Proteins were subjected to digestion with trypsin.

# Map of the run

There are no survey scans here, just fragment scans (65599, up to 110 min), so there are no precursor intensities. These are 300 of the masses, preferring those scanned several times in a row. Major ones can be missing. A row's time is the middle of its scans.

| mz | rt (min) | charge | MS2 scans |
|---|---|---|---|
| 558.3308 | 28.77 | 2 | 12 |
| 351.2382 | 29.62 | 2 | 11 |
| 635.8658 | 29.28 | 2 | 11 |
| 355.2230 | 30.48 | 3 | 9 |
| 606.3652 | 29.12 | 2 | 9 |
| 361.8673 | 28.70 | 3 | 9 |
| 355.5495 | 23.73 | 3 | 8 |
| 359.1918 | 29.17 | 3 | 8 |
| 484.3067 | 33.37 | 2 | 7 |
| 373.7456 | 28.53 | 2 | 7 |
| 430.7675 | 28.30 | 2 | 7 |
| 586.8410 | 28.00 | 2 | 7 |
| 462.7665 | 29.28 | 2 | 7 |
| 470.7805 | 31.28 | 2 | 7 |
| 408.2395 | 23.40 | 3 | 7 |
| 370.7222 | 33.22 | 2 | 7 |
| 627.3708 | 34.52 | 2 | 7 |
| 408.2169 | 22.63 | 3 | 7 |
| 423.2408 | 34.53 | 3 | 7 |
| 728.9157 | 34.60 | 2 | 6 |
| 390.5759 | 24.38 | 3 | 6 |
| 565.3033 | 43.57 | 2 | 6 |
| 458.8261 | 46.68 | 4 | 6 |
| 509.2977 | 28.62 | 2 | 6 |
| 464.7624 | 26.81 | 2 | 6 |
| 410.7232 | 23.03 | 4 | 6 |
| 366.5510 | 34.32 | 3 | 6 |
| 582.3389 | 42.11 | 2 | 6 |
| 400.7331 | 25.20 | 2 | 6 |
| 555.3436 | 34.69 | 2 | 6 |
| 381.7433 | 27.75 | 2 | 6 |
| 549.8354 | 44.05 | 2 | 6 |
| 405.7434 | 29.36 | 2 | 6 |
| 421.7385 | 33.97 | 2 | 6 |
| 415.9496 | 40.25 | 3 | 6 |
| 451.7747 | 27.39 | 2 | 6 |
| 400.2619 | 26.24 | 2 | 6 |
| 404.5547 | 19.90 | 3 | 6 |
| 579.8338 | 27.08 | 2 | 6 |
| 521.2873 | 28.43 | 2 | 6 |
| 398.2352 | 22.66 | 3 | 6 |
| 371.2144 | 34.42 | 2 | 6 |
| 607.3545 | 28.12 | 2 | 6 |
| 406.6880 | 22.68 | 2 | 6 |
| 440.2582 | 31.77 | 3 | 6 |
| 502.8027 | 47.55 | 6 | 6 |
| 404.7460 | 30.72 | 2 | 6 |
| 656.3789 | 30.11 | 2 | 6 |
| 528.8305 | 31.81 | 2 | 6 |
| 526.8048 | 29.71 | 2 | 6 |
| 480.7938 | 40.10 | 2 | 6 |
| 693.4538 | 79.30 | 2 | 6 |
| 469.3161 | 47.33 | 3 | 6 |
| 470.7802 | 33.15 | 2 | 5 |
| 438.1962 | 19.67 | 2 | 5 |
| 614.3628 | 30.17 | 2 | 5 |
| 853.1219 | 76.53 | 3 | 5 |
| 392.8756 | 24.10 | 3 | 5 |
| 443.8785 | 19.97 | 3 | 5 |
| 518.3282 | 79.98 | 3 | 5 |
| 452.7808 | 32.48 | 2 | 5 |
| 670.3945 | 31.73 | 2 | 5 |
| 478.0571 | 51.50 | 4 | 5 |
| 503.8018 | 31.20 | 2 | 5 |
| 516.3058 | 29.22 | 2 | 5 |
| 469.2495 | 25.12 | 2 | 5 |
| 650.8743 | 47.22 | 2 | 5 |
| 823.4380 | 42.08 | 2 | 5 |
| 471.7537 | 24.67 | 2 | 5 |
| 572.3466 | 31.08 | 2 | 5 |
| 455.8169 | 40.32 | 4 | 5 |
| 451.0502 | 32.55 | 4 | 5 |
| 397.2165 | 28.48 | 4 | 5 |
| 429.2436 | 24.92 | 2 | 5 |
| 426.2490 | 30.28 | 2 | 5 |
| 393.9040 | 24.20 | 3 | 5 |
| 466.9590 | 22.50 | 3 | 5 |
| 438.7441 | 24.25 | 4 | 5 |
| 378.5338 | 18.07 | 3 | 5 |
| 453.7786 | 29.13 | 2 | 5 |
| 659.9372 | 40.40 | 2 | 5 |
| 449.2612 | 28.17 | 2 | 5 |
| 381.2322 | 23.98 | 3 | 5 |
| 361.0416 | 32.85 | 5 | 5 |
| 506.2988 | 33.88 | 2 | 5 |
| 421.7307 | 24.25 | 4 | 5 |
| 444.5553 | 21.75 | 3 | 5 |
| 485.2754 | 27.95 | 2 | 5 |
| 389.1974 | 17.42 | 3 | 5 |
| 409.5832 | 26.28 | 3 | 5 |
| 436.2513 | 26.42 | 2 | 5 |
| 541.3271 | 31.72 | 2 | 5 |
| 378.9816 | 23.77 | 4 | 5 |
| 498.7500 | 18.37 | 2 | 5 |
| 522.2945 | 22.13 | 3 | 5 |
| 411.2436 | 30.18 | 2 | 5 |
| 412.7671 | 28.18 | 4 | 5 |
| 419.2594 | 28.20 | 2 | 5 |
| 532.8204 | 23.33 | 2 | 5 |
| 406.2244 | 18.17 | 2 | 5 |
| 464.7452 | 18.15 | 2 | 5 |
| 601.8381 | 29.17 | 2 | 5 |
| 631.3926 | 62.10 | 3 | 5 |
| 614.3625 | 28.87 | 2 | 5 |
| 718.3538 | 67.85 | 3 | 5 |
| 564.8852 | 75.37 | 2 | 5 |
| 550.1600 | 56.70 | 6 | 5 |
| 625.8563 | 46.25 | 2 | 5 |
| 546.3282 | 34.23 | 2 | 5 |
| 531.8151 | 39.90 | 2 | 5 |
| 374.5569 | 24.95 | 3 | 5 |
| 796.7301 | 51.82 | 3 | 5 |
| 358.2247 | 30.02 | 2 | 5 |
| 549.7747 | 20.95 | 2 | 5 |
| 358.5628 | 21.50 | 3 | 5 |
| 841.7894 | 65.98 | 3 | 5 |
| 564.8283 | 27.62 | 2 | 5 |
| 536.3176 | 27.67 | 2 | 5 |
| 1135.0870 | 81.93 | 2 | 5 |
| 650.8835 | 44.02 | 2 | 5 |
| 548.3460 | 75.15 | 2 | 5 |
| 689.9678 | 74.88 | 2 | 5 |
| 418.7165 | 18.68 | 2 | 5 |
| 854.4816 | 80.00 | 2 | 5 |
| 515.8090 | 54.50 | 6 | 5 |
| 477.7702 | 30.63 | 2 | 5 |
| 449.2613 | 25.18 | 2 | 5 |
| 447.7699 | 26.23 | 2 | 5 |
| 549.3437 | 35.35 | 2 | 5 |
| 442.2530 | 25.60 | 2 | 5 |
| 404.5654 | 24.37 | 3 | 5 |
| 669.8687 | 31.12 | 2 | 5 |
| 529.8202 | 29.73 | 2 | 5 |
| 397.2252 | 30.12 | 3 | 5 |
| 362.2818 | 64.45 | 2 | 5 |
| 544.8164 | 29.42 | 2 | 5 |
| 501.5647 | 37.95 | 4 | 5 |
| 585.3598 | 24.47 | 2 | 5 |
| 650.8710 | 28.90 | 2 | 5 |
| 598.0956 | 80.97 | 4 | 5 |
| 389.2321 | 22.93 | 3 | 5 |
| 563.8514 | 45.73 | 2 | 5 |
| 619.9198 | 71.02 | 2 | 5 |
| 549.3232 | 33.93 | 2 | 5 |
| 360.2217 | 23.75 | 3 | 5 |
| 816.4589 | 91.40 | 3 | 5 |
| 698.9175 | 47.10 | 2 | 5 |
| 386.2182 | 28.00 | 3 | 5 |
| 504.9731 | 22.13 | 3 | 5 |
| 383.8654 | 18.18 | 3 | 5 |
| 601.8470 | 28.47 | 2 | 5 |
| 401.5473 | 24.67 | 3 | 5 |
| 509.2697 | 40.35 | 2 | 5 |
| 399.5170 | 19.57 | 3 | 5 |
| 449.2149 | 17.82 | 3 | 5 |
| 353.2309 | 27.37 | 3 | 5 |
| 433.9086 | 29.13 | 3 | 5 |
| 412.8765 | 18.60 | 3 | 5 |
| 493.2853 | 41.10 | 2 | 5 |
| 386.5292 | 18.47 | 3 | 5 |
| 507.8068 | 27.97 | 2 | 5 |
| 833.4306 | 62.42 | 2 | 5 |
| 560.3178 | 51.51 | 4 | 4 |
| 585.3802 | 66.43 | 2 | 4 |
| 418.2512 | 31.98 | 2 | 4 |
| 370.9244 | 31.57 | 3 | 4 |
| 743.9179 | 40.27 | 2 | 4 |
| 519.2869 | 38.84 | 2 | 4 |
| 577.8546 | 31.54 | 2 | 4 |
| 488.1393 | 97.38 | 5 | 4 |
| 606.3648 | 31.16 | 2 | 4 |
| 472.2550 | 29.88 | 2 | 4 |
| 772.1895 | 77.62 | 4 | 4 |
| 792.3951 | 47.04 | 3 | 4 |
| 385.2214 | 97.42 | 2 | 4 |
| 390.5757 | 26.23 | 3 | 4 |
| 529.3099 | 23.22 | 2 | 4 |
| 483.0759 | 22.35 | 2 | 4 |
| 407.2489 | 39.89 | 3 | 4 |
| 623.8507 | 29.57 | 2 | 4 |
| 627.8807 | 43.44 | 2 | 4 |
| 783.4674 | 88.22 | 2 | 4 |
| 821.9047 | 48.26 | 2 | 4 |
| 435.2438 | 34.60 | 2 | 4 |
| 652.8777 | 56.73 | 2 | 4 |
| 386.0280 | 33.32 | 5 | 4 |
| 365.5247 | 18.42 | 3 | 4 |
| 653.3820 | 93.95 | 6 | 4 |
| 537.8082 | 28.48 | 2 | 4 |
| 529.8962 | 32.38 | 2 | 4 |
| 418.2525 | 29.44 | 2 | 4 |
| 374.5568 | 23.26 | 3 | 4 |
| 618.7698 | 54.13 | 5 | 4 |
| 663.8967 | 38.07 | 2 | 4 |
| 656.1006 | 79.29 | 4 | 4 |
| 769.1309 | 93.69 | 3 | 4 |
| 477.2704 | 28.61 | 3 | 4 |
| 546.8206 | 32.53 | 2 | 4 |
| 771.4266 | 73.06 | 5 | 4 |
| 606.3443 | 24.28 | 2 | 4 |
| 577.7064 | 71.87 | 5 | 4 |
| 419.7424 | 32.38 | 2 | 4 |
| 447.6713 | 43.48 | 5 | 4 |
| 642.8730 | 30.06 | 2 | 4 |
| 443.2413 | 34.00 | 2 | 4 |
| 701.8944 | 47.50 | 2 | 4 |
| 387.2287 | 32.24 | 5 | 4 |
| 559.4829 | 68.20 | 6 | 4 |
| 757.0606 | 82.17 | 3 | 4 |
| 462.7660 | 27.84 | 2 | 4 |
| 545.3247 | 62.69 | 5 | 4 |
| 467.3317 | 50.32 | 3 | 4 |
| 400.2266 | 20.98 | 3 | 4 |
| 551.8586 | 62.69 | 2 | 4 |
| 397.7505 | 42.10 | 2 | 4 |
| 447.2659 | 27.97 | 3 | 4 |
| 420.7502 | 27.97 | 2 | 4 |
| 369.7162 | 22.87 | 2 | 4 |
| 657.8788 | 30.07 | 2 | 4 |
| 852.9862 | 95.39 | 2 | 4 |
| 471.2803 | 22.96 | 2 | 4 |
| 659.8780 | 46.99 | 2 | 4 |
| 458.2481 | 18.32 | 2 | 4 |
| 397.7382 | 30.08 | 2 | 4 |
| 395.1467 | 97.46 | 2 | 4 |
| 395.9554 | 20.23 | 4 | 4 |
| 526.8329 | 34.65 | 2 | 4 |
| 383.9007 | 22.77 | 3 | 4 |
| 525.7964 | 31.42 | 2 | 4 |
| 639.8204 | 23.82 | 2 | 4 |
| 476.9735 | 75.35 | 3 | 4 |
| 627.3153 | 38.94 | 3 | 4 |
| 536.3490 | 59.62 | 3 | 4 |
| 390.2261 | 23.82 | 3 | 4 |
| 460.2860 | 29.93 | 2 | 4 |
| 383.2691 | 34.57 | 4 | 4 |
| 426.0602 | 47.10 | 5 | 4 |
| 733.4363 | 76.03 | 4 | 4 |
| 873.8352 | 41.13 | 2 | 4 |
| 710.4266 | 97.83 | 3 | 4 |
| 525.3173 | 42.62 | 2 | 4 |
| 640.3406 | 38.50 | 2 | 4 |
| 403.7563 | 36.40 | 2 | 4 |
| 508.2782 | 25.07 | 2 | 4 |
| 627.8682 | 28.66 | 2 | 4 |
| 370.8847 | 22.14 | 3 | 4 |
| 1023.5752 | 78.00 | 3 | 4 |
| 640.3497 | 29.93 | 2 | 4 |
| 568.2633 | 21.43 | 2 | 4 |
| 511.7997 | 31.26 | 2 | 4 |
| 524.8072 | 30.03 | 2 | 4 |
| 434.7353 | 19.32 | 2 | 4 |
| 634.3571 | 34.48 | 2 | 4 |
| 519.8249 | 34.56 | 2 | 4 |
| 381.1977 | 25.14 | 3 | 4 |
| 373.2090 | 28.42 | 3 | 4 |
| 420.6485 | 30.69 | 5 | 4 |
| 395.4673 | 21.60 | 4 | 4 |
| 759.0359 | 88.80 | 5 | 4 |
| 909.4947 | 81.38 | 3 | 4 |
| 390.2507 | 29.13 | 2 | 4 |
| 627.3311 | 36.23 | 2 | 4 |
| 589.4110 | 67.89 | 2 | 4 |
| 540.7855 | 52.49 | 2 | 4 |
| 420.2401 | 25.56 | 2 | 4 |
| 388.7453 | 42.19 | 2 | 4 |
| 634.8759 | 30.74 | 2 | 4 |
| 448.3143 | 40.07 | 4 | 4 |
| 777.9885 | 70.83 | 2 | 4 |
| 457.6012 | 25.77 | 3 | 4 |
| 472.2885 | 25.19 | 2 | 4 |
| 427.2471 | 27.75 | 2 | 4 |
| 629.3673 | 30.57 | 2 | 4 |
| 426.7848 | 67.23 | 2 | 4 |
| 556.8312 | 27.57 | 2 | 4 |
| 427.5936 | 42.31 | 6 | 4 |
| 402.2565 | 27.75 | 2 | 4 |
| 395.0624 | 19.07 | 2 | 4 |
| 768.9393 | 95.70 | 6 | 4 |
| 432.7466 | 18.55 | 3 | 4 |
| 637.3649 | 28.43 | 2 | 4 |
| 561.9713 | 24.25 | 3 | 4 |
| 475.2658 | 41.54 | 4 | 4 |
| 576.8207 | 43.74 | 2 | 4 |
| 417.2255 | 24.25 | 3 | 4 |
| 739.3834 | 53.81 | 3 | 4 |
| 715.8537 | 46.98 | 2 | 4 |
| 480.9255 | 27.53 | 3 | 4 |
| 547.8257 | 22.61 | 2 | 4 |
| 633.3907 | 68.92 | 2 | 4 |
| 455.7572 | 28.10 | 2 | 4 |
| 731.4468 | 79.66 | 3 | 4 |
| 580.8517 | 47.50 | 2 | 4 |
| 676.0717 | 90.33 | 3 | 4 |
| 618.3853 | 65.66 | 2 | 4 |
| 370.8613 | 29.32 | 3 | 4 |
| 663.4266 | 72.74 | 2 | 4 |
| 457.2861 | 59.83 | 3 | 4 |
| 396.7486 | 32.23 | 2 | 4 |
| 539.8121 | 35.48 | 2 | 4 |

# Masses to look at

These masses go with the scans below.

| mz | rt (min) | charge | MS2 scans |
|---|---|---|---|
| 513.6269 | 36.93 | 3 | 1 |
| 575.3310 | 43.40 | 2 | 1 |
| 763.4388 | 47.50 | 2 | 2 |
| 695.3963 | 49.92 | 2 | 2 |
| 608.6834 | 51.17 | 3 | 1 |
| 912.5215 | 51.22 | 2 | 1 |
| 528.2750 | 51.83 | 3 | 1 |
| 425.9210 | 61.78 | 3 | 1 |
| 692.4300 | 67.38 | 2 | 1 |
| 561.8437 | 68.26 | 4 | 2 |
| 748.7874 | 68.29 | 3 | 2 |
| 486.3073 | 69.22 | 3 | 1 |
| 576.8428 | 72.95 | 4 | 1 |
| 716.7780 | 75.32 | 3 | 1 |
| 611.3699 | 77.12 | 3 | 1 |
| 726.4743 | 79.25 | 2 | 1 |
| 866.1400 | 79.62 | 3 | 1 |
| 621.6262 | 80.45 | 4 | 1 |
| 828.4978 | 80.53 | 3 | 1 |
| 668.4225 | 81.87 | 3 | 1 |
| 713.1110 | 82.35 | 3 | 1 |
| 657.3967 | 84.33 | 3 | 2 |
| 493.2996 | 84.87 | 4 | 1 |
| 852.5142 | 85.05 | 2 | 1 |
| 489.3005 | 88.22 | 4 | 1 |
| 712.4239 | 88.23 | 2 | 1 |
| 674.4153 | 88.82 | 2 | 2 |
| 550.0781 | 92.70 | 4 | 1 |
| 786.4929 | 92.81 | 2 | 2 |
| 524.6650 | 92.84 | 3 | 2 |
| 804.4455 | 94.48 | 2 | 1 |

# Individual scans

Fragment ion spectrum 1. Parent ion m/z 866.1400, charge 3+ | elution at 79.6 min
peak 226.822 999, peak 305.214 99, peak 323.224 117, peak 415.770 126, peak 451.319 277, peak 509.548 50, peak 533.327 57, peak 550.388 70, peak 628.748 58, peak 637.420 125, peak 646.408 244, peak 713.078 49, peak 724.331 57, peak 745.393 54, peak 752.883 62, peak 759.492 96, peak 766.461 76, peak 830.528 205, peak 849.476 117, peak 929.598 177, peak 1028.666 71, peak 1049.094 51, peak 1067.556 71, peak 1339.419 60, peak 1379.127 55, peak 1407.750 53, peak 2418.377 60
Fragment matches: y1 +K[+304.2071] 451.319; y2 +V 550.388; y3 +S 637.420; y4 +E 766.461; y7 +GED 1067.556; b2 +[+304.2071]-EV 533.327; b3 +I 646.408; b4 +I 759.492; b5 +A 830.528; b6 +V 929.598; b7 +V 1028.666; tag ion 305.214
First choice: [+304.2071]-EVIIAVVGADEQGEDESVK[+304.2071] as its M+1 isotope
Assignment confidence: 0.90
Close rivals: [+304.2071]-EVIIAVVGADDQGEEESVK[+304.2071] as its M+1 isotope, 0.05
Different peptides fit this precursor.

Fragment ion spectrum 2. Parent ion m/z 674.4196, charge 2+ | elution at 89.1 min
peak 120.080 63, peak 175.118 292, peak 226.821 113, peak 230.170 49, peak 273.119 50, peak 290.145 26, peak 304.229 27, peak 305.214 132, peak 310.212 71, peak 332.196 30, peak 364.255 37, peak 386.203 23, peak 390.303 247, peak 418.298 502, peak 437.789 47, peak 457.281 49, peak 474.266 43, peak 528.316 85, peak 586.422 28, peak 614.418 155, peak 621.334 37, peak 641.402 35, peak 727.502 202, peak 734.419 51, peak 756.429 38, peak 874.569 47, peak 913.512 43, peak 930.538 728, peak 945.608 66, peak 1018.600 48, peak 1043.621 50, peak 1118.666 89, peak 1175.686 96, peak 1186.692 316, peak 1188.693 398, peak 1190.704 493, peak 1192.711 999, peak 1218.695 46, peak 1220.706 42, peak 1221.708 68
Fragment matches: y1 +R 175.118; y2 +D 290.145; y4 +AI 474.266; y5 +F 621.334; y6 +L 734.419; y8 +PV 930.538; b1 +[+304.2071]-L 418.298; b3 +PV 614.418; b4 +L 727.502; b5 +F 874.569; b6 +A 945.608; y2-NH3 273.119; y3-NH3 386.203; y8-NH3 913.512; a1 390.303; a3 586.422; PVL internal 310.212; LFA internal 332.196; PVLF internal 457.281; PVLFA internal 528.316; PVLFAI internal 641.402; immonium F 120.080; tag ion 305.214
First choice: [+304.2071]-LPVLFAIDR
Assignment confidence: 0.99
Close rivals: none

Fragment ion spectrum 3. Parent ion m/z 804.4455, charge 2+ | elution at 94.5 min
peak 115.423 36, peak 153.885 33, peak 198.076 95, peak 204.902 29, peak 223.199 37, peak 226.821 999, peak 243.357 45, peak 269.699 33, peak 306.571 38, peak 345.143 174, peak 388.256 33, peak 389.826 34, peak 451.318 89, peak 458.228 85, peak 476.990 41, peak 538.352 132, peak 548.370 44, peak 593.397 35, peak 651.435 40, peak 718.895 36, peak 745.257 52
Fragment matches: nothing assigned
First choice: no reliable match

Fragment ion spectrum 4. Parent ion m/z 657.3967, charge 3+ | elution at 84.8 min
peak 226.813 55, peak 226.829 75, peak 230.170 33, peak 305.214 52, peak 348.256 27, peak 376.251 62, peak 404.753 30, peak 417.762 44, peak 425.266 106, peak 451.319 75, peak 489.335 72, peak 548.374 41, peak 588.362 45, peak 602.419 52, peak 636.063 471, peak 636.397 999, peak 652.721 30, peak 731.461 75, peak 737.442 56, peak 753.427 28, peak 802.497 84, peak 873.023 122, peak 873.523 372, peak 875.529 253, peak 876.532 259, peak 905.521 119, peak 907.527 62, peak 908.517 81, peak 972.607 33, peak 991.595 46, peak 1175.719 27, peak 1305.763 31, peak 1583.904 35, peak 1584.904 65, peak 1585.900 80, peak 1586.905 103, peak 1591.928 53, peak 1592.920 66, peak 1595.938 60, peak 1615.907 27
Fragment matches: y1 +K[+304.2071] 451.319; b1 +[+304.2071]-A 376.251; b2 +L 489.335; b3 +L 602.419; b4 +E 731.461; b5 +A 802.497; b7 +LG 972.607; y4-NH3^2 417.762; y6-CH4SO 991.595; y8-CH4SO 1175.719; a1 348.256; precursor-CH4SO^3 636.063; tag ion 305.214; precursor-CH4SO^3 iso1 636.397
First choice: [+304.2071]-ALLEALGM[+15.9949]PFRK[+304.2071]
Assignment confidence: 0.90
Close rivals: none

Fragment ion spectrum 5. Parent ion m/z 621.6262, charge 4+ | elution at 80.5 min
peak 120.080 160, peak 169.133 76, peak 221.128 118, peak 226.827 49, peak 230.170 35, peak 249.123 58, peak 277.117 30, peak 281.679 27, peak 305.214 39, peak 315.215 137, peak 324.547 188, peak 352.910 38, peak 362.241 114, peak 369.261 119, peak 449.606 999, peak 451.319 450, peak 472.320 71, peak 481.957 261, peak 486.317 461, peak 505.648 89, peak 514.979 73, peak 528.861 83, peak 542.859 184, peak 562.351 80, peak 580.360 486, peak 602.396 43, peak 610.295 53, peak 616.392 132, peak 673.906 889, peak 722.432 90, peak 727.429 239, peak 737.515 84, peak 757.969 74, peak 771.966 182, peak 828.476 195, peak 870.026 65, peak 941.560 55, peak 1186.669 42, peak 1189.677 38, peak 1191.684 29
Fragment matches: y1 +K[+304.2071] 451.319; y2 +E 580.360; y3 +F 727.429; y4 +T 828.476; y5 +L 941.560; b1 +[+304.2071]-K[+304.2071] 737.515; b1^2 369.261; b3^2 +PH 486.317; b3^3 324.547; b4^2 +L 542.859; b4^3 362.241; b5^2 +F 616.392; b6^2 +D 673.906; b6^3 449.606; b7^2 +P 722.432; b7^3 481.957; b8^2 +V 771.966; b8^3 514.979; y2-H2O 562.351; y2-H2O^2 281.679; b10-H2O^2 870.026; TF-CO internal 221.128; TF internal 249.123; FE internal 277.117; PHLFD internal 610.295; immonium F 120.080; tag ion 305.214
First choice: [+304.2071]-K[+304.2071]PHLFDPVLTFEK[+304.2071]
Assignment confidence: 0.99
Close rivals: none

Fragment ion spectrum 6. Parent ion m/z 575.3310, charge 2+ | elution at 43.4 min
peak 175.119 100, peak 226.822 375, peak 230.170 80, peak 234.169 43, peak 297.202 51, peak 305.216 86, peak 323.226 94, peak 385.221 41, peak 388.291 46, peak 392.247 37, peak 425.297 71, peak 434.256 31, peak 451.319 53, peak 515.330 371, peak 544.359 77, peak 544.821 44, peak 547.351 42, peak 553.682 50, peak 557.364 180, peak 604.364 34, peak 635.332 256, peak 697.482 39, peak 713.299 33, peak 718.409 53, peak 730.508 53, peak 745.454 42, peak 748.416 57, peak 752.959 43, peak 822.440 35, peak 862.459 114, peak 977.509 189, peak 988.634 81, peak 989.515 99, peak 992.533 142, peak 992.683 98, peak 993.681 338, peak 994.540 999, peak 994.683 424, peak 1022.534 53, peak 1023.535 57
Fragment matches: y1 +R 175.119; y4 +LNL 515.330; b1 +[+304.2071]-S 392.247; b3 +QD 635.332; b4 +L 748.416; b5 +N 862.459; y3-NH3 385.221; tag ion 305.216
First choice: [+304.2071]-SQDLNLR
Assignment confidence: 0.65
Close rivals: none

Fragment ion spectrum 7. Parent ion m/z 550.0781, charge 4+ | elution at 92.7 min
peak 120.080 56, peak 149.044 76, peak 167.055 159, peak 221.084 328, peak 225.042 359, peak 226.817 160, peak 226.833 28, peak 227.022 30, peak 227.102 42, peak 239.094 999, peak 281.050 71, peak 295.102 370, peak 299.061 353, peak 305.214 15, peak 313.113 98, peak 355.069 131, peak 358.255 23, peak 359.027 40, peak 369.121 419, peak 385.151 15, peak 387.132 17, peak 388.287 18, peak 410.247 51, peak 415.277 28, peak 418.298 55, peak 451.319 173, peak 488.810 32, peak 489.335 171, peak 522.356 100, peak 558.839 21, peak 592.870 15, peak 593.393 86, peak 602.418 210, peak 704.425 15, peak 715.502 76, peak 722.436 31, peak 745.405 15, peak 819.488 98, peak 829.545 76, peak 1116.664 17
Fragment matches: y1 +K[+304.2071] 451.319; y2 +A 522.356; y3 +A 593.393; y4 +E 722.436; y5 +P 819.488; y5^2 410.247; b1 +[+304.2071]-L 418.298; b2 +A 489.335; b3 +I 602.418; b4 +L 715.502; b5 +N 829.545; y4-H2O 704.425; b8-H2O 1116.664; immonium F 120.080; tag ion 305.214
First choice: [+304.2071]-LAILNFGTLMPEAAK[+304.2071]
Assignment confidence: 0.99
Close rivals: none

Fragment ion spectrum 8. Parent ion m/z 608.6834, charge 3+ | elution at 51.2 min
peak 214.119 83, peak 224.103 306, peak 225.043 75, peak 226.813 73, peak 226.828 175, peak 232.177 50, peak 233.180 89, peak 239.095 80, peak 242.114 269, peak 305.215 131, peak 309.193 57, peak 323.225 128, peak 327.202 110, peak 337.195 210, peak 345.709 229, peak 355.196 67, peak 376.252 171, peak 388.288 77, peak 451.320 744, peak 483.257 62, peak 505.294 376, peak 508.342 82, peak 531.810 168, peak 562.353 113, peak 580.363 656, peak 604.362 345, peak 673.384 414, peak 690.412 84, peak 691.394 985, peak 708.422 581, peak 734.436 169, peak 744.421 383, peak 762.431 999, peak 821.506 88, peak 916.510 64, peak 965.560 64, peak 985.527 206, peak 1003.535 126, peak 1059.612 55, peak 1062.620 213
Fragment matches: y1 +K[+304.2071] 451.320; y2 +E 580.363; y3 +Q 708.422; y4 +I 821.506; y6 +GS 965.560; y7 +P 1062.620; y7^2 531.810; b1 +[+304.2071]-A 376.252; b2 +E 505.294; b3 +V 604.362; b4 +S 691.394; b5 +A 762.431; b7 +PG 916.510; b8 +S 1003.535; y2-H2O 562.353; y3-H2O 690.412; y3-H2O^2 345.709; b4-H2O 673.384; b5-H2O 744.421; b8-H2O 985.527; a5 734.436; PGS-H2O internal 224.103; PGS internal 242.114; VSAP internal 355.196; PGSIQ internal 483.257; tag ion 305.215
First choice: [+304.2071]-AEVSAPGSIQEK[+304.2071]
Assignment confidence: 0.99
Close rivals: none

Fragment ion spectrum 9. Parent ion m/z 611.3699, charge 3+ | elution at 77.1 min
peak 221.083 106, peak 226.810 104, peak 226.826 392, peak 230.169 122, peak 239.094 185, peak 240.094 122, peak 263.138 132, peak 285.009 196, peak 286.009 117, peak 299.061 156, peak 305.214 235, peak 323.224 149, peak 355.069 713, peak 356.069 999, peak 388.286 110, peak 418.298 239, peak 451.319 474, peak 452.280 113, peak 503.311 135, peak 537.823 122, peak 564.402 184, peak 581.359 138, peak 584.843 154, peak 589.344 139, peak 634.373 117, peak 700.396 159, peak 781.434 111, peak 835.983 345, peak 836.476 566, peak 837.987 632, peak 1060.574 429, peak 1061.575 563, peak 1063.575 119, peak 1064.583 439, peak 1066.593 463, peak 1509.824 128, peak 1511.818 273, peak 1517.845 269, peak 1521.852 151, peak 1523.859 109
Fragment matches: y1 +K[+304.2071] 451.319; y8^2 634.373; b1 +[+304.2071]-F 452.280; b4 +IES 781.434; tag ion 305.214
First choice: [+304.2071]-FIESMVTIRK[+304.2071]
Assignment confidence: 0.90
Close rivals: none

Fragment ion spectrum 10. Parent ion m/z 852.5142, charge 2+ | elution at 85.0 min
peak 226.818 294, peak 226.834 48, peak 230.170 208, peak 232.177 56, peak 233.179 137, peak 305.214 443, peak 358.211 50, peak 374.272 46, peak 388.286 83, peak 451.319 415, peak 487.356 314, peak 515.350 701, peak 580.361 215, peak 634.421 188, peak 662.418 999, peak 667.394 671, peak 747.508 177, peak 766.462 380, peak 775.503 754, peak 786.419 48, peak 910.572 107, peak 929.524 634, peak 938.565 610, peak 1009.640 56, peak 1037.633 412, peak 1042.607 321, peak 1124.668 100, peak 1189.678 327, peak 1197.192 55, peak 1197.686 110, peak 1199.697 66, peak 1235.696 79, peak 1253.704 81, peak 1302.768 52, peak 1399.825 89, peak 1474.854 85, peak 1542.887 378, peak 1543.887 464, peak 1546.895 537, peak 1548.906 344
Fragment matches: y1 +K[+304.2071] 451.319; y2 +E 580.361; y3 +S 667.394; y4 +V 766.462; y5 +Y 929.524; y6 +I 1042.607; y7 +F 1189.678; y8 +I 1302.768; b2 +[+304.2071]-PI 515.350; b3 +F 662.418; b4 +I 775.503; b5 +Y 938.565; b6 +V 1037.633; b7 +S 1124.668; b8 +E 1253.704; b8-H2O 1235.696; a1 374.272; a2 487.356; a3 634.421; a4 747.508; a5 910.572; a6 1009.640; tag ion 305.214
First choice: [+304.2071]-PIFIYVSEK[+304.2071]
Assignment confidence: 0.90
Close rivals: none

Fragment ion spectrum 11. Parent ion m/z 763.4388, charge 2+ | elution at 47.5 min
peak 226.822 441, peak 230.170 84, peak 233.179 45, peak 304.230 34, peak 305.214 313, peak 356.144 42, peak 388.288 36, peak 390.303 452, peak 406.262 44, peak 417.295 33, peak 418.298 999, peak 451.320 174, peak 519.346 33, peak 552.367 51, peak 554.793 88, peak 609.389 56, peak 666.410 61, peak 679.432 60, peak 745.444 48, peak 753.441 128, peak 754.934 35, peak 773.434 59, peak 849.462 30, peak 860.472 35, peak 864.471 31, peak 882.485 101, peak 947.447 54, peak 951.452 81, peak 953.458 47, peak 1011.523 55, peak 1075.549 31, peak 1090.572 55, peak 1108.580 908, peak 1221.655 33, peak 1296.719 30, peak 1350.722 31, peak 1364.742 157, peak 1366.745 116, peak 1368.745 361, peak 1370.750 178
Fragment matches: y1 +K[+304.2071] 451.320; y2 +T 552.367; y3 +G 609.389; y4 +G 666.410; y5 +S 753.441; y6 +E 882.485; y7 +Q[+0.9840] 1011.523; y8 +P 1108.580; y8^2 554.793; b1 +[+304.2071]-I 418.298; b4 +PQ[+0.9840]E 773.434; b5 +S 860.472; b8 +GGT 1075.549; y6-H2O 864.471; y8-H2O 1090.572; a1 390.303; a4 745.444; PQ[+0.9840]E internal 356.144; tag ion 305.214
First choice: [+304.2071]-IPQ[+0.9840]ESGGTK[+304.2071]
Assignment confidence: 0.99
Close rivals: none

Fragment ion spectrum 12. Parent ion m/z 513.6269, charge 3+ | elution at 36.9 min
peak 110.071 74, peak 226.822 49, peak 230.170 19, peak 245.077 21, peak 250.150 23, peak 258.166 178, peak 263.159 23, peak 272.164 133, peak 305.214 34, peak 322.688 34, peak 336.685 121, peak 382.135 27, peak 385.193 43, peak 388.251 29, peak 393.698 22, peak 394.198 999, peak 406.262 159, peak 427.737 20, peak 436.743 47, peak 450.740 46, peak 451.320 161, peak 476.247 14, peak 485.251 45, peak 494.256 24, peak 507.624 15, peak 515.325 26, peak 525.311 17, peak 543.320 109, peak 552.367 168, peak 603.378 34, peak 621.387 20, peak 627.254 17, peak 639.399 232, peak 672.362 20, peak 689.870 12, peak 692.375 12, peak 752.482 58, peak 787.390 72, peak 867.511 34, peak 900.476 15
Fragment matches: y1 +K[+304.2071] 451.320; y2 +T 552.367; y3 +S 639.399; y4 +L 752.482; y5 +D 867.511; b1 +[+304.2071]-T 406.262; b2 +H 543.320; b2^2 272.164; b3 +E 672.362; b3^2 336.685; b4 +D 787.390; b4^2 394.198; b5 +L 900.476; b5^2 450.740; b6^2 +S 494.256; y3-H2O 621.387; b2-H2O 525.311; b2-H2O^2 263.159; b4-H2O^2 385.193; b6-H2O^2 485.251; a2 515.325; precursor-H2O^3 507.624; ED internal 245.077; HED internal 382.135; immonium H 110.071; tag ion 305.214
First choice: [+304.2071]-THEDLSTK[+304.2071]
Assignment confidence: 0.99
Close rivals: none

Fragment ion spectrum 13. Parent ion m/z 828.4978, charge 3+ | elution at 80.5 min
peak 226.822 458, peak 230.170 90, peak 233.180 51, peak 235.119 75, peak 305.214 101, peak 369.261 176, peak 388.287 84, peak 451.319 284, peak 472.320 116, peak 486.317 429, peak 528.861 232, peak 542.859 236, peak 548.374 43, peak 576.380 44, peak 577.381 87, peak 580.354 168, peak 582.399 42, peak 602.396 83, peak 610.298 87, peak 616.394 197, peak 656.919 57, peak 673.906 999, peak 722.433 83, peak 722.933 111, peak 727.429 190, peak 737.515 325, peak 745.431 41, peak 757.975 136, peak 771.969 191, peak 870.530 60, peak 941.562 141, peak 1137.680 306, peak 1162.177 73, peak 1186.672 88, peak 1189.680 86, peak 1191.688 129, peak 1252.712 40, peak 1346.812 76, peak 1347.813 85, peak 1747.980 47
Same neutral mass as scan 5, at another charge and at about the same time. Recurring here: scan 5's b4^2, b5^2, b6^2, b7^2, b8^2, y1, y3 and y5.
Fragment matches: y1 +K[+304.2071] 451.319; y3 +FE 727.429; y5 +LT 941.562; y7 +PV 1137.680; y8 +D 1252.712; b1 +[+304.2071]-K[+304.2071] 737.515; b1^2 369.261; b3^2 +PH 486.317; b4^2 +L 542.859; b5^2 +F 616.394; b6 +D 1346.812; b6^2 673.906; b7^2 +P 722.433; b8^2 +V 771.969; PH internal 235.119; PHLFD internal 610.298; tag ion 305.214; b7^2 iso1 722.933; b6 iso1 1347.813
First choice: [+304.2071]-K[+304.2071]PHLFDPVLTFEK[+304.2071]
Assignment confidence: 0.99
Close rivals: none

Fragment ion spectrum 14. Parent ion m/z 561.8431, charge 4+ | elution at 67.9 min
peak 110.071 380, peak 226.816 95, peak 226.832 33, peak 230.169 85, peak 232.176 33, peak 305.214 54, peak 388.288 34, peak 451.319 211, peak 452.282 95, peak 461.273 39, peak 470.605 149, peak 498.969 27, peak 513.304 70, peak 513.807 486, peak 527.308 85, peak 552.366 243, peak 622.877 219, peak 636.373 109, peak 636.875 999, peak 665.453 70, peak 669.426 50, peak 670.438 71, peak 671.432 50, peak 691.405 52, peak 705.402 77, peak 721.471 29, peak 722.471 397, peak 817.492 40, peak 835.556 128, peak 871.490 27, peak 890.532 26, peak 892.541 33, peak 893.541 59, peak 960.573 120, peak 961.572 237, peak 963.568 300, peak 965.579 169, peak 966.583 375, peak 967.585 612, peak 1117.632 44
Fragment matches: y1 +K[+304.2071] 451.319; y2 +T 552.366; y3 +L 665.453; y4 +G 722.471; y5 +L 835.556; b4^2 513.807; b6^2 +VF 636.875; b7^2 +H 705.402; b7^3 470.605; b9^3 +LG 527.308; immonium H 110.071; tag ion 305.214
First choice: [+304.2071]-SK[+304.2071]SDVFHLGLTK[+304.2071]
Assignment confidence: 0.99
Close rivals: none

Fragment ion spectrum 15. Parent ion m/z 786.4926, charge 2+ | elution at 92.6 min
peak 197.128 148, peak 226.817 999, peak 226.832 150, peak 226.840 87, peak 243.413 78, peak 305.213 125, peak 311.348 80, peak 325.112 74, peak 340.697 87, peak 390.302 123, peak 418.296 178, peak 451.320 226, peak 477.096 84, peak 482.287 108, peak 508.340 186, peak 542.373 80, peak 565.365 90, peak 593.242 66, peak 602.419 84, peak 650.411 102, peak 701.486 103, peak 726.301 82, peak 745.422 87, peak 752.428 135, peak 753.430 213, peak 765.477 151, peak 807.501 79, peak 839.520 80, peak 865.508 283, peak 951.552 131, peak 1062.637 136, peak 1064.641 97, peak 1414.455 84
Fragment matches: y1 +K[+304.2071] 451.320; y2 +G 508.340; y4 +WL 807.501; b1 +[+304.2071]-I 418.296; b2 +F 565.365; b4 +SI 765.477; b5 +W 951.552; b6 +L 1064.641; a1 390.302; tag ion 305.213
First choice: [+304.2071]-IFSIWLGK[+304.2071]
Assignment confidence: 0.99
Close rivals: none

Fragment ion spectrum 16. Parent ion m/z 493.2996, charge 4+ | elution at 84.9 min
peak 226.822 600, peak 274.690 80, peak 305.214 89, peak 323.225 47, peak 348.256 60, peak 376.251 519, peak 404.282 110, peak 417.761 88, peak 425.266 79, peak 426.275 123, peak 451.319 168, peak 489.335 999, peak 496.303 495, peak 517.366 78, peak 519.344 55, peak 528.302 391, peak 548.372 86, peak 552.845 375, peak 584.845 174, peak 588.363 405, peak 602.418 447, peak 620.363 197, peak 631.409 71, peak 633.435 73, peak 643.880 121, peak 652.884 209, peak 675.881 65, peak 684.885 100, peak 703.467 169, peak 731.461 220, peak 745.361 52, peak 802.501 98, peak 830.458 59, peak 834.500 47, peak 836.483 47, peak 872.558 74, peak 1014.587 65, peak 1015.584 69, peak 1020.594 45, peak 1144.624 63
The same neutral mass as scan 4, in a different charge state and at about the same time. Recurring here: that scan's b1, b2, b3, b4, b5 and y1.
Fragment matches: y1 +K[+304.2071] 451.319; y4^2 +PFR 426.275; y6^2 +GM[+15.9949] 528.302; y7^2 +L 584.845; y8^2 +A 620.363; y9^2 +E 684.885; b1 +[+304.2071]-A 376.251; b2 +L 489.335; b3 +L 602.418; b4 +E 731.461; b5 +A 802.501; y4-NH3^2 417.761; y6-CH4SO^2 496.303; y7-CH4SO^2 552.845; y8-CH4SO^2 588.363; y9-CH4SO^2 652.884; y9-H2O^2 675.881; a1 348.256; a4 703.467; tag ion 305.214
First choice: [+304.2071]-ALLEALGM[+15.9949]PFRK[+304.2071]
Assignment confidence: 0.99
Close rivals: none

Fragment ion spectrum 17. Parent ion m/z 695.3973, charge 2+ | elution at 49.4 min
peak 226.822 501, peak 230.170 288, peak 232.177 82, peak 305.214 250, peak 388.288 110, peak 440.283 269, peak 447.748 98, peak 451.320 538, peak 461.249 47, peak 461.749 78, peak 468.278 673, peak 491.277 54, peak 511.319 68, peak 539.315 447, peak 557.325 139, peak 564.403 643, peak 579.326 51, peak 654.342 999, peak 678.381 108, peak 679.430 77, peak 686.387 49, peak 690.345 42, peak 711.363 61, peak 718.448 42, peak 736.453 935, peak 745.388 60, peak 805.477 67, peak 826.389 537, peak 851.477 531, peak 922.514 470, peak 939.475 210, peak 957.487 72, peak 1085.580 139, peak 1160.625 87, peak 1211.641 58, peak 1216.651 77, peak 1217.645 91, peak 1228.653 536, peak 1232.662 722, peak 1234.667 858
Fragment matches: y1 +K[+304.2071] 451.320; y2 +L 564.403; y3 +D 679.430; y4 +G 736.453; y5 +N[+0.9840] 851.477; y6 +A 922.514; b1 +[+304.2071]-Y 468.278; b2 +A 539.315; b3 +N[+0.9840] 654.342; b4 +G 711.363; b5 +D 826.389; b6 +L 939.475; y4-H2O 718.448; a1 440.283; a2 511.319; precursor-H2O^2 686.387; tag ion 305.214
First choice: [+304.2071]-YAN[+0.9840]GDLK[+304.2071]
Assignment confidence: 0.99
Close rivals: none

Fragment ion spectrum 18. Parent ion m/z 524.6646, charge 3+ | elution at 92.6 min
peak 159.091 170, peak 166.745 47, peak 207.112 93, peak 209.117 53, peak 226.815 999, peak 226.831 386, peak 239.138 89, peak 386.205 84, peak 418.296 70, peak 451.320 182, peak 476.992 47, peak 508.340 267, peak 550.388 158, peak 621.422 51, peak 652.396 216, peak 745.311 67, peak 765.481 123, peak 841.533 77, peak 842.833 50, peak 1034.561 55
The same neutral mass as scan 15, at another charge and at about the same time. The peaks in common include that scan's b1, b4, y1 and y2.
Fragment matches: y1 +K[+304.2071] 451.320; y2 +G 508.340; y3 +L 621.422; b1 +[+304.2071]-I 418.296; b3 +FS 652.396; b4 +I 765.481; immonium W 159.091
First choice: [+304.2071]-IFSIWLGK[+304.2071]
Assignment confidence: 0.99
Close rivals: none

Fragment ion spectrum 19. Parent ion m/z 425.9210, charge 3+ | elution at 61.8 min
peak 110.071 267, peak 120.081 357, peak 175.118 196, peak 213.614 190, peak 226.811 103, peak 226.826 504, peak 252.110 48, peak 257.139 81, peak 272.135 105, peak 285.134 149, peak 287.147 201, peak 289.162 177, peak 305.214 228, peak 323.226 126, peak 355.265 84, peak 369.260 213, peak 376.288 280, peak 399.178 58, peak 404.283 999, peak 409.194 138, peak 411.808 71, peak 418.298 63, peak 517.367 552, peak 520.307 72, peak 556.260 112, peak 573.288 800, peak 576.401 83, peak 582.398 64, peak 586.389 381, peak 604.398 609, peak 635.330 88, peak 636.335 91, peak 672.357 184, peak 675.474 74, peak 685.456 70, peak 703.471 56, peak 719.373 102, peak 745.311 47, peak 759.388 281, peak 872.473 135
Fragment matches: y1 +R 175.118; y2 +N 289.162; y3^2 +H 213.614; y4 +F 573.288; y4^2 287.147; y5 +V 672.357; y6 +S 759.388; y7 +L 872.473; b1 +[+304.2071]-V 404.283; b2 +L 517.367; b3 +S 604.398; b4 +V 703.471; y2-NH3 272.135; y3-NH3 409.194; y4-NH3 556.260; b3-H2O 586.389; b4-H2O 685.456; a1 376.288; a3 576.401; a4 675.474; HN internal 252.110; FH-CO internal 257.139; FH internal 285.134; FHN internal 399.178; immonium H 110.071; immonium F 120.081; tag ion 305.214
First choice: [+304.2071]-VLSVFHNR
Assignment confidence: 0.99
Close rivals: none

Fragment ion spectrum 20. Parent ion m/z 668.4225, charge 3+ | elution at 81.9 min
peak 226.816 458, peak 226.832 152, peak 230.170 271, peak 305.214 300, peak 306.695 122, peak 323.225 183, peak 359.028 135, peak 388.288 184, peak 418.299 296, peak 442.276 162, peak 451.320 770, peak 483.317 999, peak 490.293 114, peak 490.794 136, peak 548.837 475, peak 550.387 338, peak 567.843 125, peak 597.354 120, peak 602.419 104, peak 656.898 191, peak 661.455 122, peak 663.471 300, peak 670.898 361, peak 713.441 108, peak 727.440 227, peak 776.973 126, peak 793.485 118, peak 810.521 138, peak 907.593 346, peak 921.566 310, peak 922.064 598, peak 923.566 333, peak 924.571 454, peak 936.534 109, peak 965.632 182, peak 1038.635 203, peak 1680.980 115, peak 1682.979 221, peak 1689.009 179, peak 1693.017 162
Fragment matches: y1 +K[+304.2071] 451.320; y2 +V 550.387; y3 +L 663.471; y5 +PF 907.593; y6 +M 1038.635; y8^2 +K[+304.2071]D 793.485; b1 +[+304.2071]-I 418.299; b3 +K[+304.2071]D 965.632; b3^2 483.317; b4^2 +M 548.837; b6^2 +PF 670.898; b7^2 +L 727.440; b8^2 +V 776.973; tag ion 305.214
First choice: [+304.2071]-IK[+304.2071]DMPFLVK[+304.2071]
Assignment confidence: 0.99
Close rivals: none

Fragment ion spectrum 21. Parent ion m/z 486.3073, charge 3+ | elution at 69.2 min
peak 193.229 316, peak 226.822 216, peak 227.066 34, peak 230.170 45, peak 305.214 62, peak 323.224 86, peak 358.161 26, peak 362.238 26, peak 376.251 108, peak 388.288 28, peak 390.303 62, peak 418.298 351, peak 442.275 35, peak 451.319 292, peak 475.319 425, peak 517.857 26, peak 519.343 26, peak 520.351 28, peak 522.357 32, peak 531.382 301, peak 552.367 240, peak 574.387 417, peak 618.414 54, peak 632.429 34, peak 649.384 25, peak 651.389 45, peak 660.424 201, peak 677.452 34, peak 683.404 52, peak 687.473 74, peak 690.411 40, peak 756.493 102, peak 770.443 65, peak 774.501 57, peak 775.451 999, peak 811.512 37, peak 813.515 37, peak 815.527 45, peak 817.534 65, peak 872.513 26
Fragment matches: y1 +K[+304.2071] 451.319; y2 +T 552.367; y3 +M 683.404; y4 +S 770.443; b1 +[+304.2071]-A 376.251; b2 +V 475.319; b3 +V 574.387; b4 +L 687.473; b5 +S 774.501; b5-H2O 756.493; tag ion 305.214
First choice: [+304.2071]-AVVLSMTK[+304.2071]
Assignment confidence: 0.99
Close rivals: none

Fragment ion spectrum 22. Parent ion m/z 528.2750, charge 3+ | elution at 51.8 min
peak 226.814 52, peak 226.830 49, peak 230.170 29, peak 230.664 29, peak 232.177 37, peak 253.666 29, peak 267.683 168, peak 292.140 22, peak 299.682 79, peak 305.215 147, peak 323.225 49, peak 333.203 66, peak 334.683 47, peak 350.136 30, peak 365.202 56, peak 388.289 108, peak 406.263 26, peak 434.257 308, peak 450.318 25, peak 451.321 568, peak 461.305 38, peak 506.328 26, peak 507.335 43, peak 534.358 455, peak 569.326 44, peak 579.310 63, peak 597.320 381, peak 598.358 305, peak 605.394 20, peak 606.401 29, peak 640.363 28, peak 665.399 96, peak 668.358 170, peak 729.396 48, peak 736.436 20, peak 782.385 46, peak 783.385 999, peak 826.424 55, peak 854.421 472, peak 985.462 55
Fragment matches: y1 +K[+304.2071] 451.321; y2 +M[+15.9949] 598.358; y2^2 299.682; y3 +M 729.396; y3^2 365.202; b1 +[+304.2071]-E 434.257; b2 +Y 597.320; b3 +A 668.358; b4 +D 783.385; b5 +A 854.421; b6 +M 985.462; y2-CH4SO 534.358; y2-CH4SO^2 267.683; y3-CH4SO 665.399; y3-CH4SO^2 333.203; y4-CH4SO 736.436; b2-H2O 579.310; a1 406.263; a2 569.326; a3 640.363; a5 826.424; YAD internal 350.136; tag ion 305.215
First choice: [+304.2071]-EYADAMM[+15.9949]K[+304.2071]
Assignment confidence: 0.99
Close rivals: none

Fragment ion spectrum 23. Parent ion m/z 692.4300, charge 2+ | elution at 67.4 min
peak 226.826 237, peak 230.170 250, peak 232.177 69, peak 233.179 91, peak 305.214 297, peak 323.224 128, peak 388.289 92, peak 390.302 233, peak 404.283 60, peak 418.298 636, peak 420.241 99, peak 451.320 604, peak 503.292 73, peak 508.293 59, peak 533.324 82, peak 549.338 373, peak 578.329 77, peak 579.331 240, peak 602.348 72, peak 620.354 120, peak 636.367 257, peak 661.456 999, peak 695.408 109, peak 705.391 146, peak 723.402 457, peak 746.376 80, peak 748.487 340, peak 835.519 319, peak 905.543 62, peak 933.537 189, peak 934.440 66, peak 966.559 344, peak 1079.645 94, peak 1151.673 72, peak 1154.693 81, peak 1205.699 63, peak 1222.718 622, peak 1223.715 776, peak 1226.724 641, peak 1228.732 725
Fragment matches: y1 +K[+304.2071] 451.320; y3 +PL 661.456; y4 +S 748.487; y5 +S 835.519; y6 +M 966.559; b1 +[+304.2071]-L 418.298; b2 +M 549.338; b3 +S 636.367; b4 +S 723.402; b6 +PL 933.537; b4-H2O 705.391; a1 390.302; a4 695.408; a6 905.543; tag ion 305.214
First choice: [+304.2071]-LMSSPLK[+304.2071]
Assignment confidence: 0.95
Close rivals: none

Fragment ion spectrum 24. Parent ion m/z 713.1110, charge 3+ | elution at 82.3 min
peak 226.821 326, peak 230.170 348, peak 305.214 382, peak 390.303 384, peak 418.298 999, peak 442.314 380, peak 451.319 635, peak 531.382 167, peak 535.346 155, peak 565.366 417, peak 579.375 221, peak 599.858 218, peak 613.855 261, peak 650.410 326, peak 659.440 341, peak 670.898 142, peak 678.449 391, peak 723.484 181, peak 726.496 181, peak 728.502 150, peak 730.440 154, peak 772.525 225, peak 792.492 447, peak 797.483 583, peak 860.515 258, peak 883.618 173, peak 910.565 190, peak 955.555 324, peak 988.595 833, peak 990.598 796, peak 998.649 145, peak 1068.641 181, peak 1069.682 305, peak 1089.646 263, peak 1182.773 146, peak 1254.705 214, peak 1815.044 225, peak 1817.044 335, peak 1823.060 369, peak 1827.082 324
Fragment matches: y1 +K[+304.2071] 451.319; y2 +K[+304.2071] 883.618; y2^2 442.314; y3 +D 998.649; y4 +A 1069.682; y4^2 535.346; y5 +I 1182.773; y7^2 +NY 730.440; y9^2 +FI 860.515; b1 +[+304.2071]-I 418.298; b2 +F 565.366; b3 +I 678.449; b4 +N 792.492; b5 +Y 955.555; b6 +I 1068.641; b8 +AD 1254.705; a1 390.303; tag ion 305.214
First choice: [+304.2071]-IFINYIADK[+304.2071]K[+304.2071]
Assignment confidence: 0.99
Close rivals: none

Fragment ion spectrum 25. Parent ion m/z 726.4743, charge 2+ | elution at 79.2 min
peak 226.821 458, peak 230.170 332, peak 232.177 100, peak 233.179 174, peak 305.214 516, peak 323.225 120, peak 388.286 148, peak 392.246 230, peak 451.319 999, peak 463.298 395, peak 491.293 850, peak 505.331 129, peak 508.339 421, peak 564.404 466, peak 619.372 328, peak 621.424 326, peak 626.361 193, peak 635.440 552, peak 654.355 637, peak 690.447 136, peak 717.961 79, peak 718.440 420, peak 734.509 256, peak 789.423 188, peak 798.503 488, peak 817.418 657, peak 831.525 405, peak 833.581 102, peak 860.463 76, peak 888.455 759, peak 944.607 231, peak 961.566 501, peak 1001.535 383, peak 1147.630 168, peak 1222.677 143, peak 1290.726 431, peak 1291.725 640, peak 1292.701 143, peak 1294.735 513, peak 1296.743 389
Fragment matches: y1 +K[+304.2071] 451.319; y2 +G 508.339; y3 +L 621.424; y4 +L 734.509; y5 +V 833.581; b1 +[+304.2071]-S 392.246; b2 +L 505.331; b3 +N 619.372; b4 +V 718.440; b5 +L 831.525; b6 +L 944.607; a4 690.447; precursor-NH3^2 717.961; tag ion 305.214
First choice: [+304.2071]-SLNVLLGK[+304.2071]
Assignment confidence: 0.99
Close rivals: none

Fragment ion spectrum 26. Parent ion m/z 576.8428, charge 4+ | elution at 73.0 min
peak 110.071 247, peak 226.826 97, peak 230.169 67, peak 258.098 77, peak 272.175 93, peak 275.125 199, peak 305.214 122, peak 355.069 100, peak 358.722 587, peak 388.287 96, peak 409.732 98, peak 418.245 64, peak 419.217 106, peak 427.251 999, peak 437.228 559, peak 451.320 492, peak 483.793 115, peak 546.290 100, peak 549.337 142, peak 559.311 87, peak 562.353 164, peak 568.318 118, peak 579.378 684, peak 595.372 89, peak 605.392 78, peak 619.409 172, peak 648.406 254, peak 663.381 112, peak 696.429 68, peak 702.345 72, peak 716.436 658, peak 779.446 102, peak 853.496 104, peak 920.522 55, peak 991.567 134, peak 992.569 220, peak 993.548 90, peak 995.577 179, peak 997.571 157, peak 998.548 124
Fragment matches: y1 +K[+304.2071] 451.320; y3 +PA 619.409; y6^2 +TGK[+304.2071] 605.392; b2 +[+304.2071]-ML 549.337; b3 +V 648.406; b4 +M 779.446; tag ion 305.214
First choice: [+304.2071]-MLVMANMTGK[+304.2071]PAK[+304.2071]
Assignment confidence: 0.98
Close rivals: none

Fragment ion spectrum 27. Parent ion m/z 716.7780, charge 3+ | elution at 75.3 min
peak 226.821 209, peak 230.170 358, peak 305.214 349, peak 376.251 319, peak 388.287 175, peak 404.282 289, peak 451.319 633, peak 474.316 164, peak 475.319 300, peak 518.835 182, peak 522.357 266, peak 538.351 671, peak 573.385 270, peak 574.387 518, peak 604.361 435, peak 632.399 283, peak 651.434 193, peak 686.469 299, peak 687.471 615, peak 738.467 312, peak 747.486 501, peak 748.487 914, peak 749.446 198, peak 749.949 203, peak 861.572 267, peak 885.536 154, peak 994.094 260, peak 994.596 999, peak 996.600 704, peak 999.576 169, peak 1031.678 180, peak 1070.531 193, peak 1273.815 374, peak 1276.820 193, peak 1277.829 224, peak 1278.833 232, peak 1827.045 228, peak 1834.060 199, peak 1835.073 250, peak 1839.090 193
Fragment matches: y1 +K[+304.2071] 451.319; y2 +S 538.351; y3 +I 651.434; y4 +S 738.467; y5 +F 885.536; y6 +N 999.576; b1 +[+304.2071]-A 376.251; b3 +ID 604.361; b4^2 +K[+304.2071] 518.835; b6^2 +LN 632.399; b8^2 +FS 749.446; tag ion 305.214; b8^2 iso1 749.949
First choice: [+304.2071]-AIDK[+304.2071]LNFSISK[+304.2071]
Assignment confidence: 0.99
Close rivals: none

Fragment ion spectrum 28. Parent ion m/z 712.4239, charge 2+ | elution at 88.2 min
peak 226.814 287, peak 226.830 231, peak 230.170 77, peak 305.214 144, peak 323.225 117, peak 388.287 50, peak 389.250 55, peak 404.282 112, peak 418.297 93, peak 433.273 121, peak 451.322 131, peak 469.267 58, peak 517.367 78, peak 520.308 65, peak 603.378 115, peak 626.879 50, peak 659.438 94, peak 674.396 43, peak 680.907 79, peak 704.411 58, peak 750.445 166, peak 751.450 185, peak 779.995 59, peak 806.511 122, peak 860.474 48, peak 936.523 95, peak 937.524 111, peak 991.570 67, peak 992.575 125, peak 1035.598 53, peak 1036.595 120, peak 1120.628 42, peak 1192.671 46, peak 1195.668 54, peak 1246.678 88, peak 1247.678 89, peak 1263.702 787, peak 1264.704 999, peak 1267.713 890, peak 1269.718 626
Fragment matches: y3 +LTR 389.250; y5 +WV 674.396; y8 +GLF 991.570; b1 +[+304.2071]-Q 433.273; b3 +GL 603.378; b4 +F 750.445; b5 +W 936.523; b6 +V 1035.598; tag ion 305.214; b5 iso1 937.524
First choice: [+304.2071]-QGLFWVLTR
Assignment confidence: 0.90
Close rivals: none

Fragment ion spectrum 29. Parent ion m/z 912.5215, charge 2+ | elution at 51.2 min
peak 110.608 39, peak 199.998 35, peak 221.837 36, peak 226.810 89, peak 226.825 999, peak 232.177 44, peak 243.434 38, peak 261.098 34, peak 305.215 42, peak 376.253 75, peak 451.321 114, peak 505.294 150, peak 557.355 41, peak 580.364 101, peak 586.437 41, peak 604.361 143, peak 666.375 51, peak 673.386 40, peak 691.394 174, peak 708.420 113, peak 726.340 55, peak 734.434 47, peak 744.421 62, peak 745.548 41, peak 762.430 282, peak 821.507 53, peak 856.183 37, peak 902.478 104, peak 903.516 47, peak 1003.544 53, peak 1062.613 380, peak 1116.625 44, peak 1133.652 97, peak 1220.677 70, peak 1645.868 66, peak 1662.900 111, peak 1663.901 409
The same neutral mass as scan 8, in a different charge state and at about the same time. Recurring here: scan 8's b4, b5, b8, y1, y2, y3, y4 and y7.
Fragment matches: y1 +K[+304.2071] 451.321; y2 +E 580.364; y3 +Q 708.420; y4 +I 821.507; y7 +PGS 1062.613; y8 +A 1133.652; y9 +S 1220.677; b1 +[+304.2071]-A 376.253; b2 +E 505.294; b3 +V 604.361; b4 +S 691.394; b5 +A 762.430; b8 +PGS 1003.544; b9 +I 1116.625; b4-H2O 673.386; b5-H2O 744.421; a5 734.434; precursor-H2O^2 903.516; tag ion 305.215
First choice: [+304.2071]-AEVSAPGSIQEK[+304.2071]
Assignment confidence: 0.99
Close rivals: none

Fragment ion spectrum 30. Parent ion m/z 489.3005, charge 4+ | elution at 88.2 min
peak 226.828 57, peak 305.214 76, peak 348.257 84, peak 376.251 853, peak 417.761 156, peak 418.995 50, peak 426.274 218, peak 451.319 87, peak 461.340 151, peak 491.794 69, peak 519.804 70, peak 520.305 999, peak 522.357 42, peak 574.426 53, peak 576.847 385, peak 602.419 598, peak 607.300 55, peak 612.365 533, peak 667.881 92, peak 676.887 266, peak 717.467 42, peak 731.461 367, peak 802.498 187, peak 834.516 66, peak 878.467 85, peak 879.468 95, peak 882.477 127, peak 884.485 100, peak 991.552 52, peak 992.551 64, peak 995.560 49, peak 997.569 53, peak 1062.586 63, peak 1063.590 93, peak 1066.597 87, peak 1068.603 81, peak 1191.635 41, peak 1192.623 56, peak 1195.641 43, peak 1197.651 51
Relative to scan 4, the neutral mass is about 16.00 Da lighter. Shared peaks include that scan's b1, b3, b4, b5 and y1.
Fragment matches: y1 +K[+304.2071] 451.319; y4^2 +PFR 426.274; y5^2 +M 491.794; y6^2 +G 520.305; y7^2 +L 576.847; y8^2 +A 612.365; y9^2 +E 676.887; b1 +[+304.2071]-A 376.251; b3 +LL 602.419; b4 +E 731.461; b5 +A 802.498; y4-NH3 834.516; y4-NH3^2 417.761; y9-H2O^2 667.881; a1 348.257; a2 461.340; a3 574.426; tag ion 305.214
First choice: [+304.2071]-ALLEALGMPFRK[+304.2071]
Assignment confidence: 0.99
Close rivals: none

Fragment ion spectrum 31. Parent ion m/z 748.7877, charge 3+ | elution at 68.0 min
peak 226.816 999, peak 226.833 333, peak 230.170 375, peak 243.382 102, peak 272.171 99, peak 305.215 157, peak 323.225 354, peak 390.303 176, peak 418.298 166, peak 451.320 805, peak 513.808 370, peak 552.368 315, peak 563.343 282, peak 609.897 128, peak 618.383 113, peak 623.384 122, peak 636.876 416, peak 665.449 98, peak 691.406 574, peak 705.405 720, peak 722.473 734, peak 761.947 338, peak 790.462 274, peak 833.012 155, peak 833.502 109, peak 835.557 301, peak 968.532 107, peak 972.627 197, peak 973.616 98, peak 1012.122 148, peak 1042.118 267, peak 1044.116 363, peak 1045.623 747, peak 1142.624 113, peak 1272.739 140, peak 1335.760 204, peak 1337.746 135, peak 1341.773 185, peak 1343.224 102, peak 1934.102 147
The same neutral mass as scan 14, in a different charge state and at about the same time. Recurring here: scan 14's b4^2, b6^2, b7^2, y1, y2, y3, y4 and y5.
Fragment matches: y1 +K[+304.2071] 451.320; y2 +T 552.368; y3 +L 665.449; y4 +G 722.473; y5 +L 835.557; b4^2 513.808; b5^2 +V 563.343; b6 +F 1272.739; b6^2 636.876; b7^2 +H 705.405; b8^2 +L 761.947; b9^2 +G 790.462; tag ion 305.215
First choice: [+304.2071]-SK[+304.2071]SDVFHLGLTK[+304.2071]
Assignment confidence: 0.99
Close rivals: none

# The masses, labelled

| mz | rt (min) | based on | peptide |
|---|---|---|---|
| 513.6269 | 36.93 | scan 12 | [+304.2071]-THEDLSTK[+304.2071] |
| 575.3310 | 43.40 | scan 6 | [+304.2071]-SQDLNLR (uncertain) |
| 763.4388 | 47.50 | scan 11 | [+304.2071]-IPQ[+0.9840]ESGGTK[+304.2071] |
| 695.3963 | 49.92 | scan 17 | [+304.2071]-YAN[+0.9840]GDLK[+304.2071] |
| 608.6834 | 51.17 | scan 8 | [+304.2071]-AEVSAPGSIQEK[+304.2071] |
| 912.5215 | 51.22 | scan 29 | [+304.2071]-AEVSAPGSIQEK[+304.2071] |
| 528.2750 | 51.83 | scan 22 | [+304.2071]-EYADAMM[+15.9949]K[+304.2071] |
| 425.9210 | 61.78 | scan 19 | [+304.2071]-VLSVFHNR |
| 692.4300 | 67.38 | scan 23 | [+304.2071]-LMSSPLK[+304.2071] |
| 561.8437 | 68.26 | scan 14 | [+304.2071]-SK[+304.2071]SDVFHLGLTK[+304.2071] |
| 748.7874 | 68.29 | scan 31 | [+304.2071]-SK[+304.2071]SDVFHLGLTK[+304.2071] |
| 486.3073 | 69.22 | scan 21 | [+304.2071]-AVVLSMTK[+304.2071] |
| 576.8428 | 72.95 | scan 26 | [+304.2071]-MLVMANMTGK[+304.2071]PAK[+304.2071] |
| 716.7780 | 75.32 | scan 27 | [+304.2071]-AIDK[+304.2071]LNFSISK[+304.2071] |
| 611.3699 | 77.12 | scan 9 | [+304.2071]-FIESMVTIRK[+304.2071] |
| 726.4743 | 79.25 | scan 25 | [+304.2071]-SLNVLLGK[+304.2071] |
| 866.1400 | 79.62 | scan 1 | [+304.2071]-EVIIAVVGADEQGEDESVK[+304.2071] as its M+1 isotope |
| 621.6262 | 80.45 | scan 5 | [+304.2071]-K[+304.2071]PHLFDPVLTFEK[+304.2071] |
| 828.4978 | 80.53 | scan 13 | [+304.2071]-K[+304.2071]PHLFDPVLTFEK[+304.2071] |
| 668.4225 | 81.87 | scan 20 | [+304.2071]-IK[+304.2071]DMPFLVK[+304.2071] |
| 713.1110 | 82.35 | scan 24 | [+304.2071]-IFINYIADK[+304.2071]K[+304.2071] |
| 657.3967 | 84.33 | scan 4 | [+304.2071]-ALLEALGM[+15.9949]PFRK[+304.2071] |
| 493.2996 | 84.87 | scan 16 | [+304.2071]-ALLEALGM[+15.9949]PFRK[+304.2071] |
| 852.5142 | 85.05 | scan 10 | [+304.2071]-PIFIYVSEK[+304.2071] |
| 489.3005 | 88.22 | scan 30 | [+304.2071]-ALLEALGMPFRK[+304.2071] |
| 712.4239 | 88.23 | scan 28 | [+304.2071]-QGLFWVLTR |
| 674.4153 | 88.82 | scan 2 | [+304.2071]-LPVLFAIDR |
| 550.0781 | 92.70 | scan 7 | [+304.2071]-LAILNFGTLMPEAAK[+304.2071] |
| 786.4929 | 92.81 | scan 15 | [+304.2071]-IFSIWLGK[+304.2071] |
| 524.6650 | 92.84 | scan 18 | [+304.2071]-IFSIWLGK[+304.2071] |
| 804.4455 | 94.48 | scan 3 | unassigned |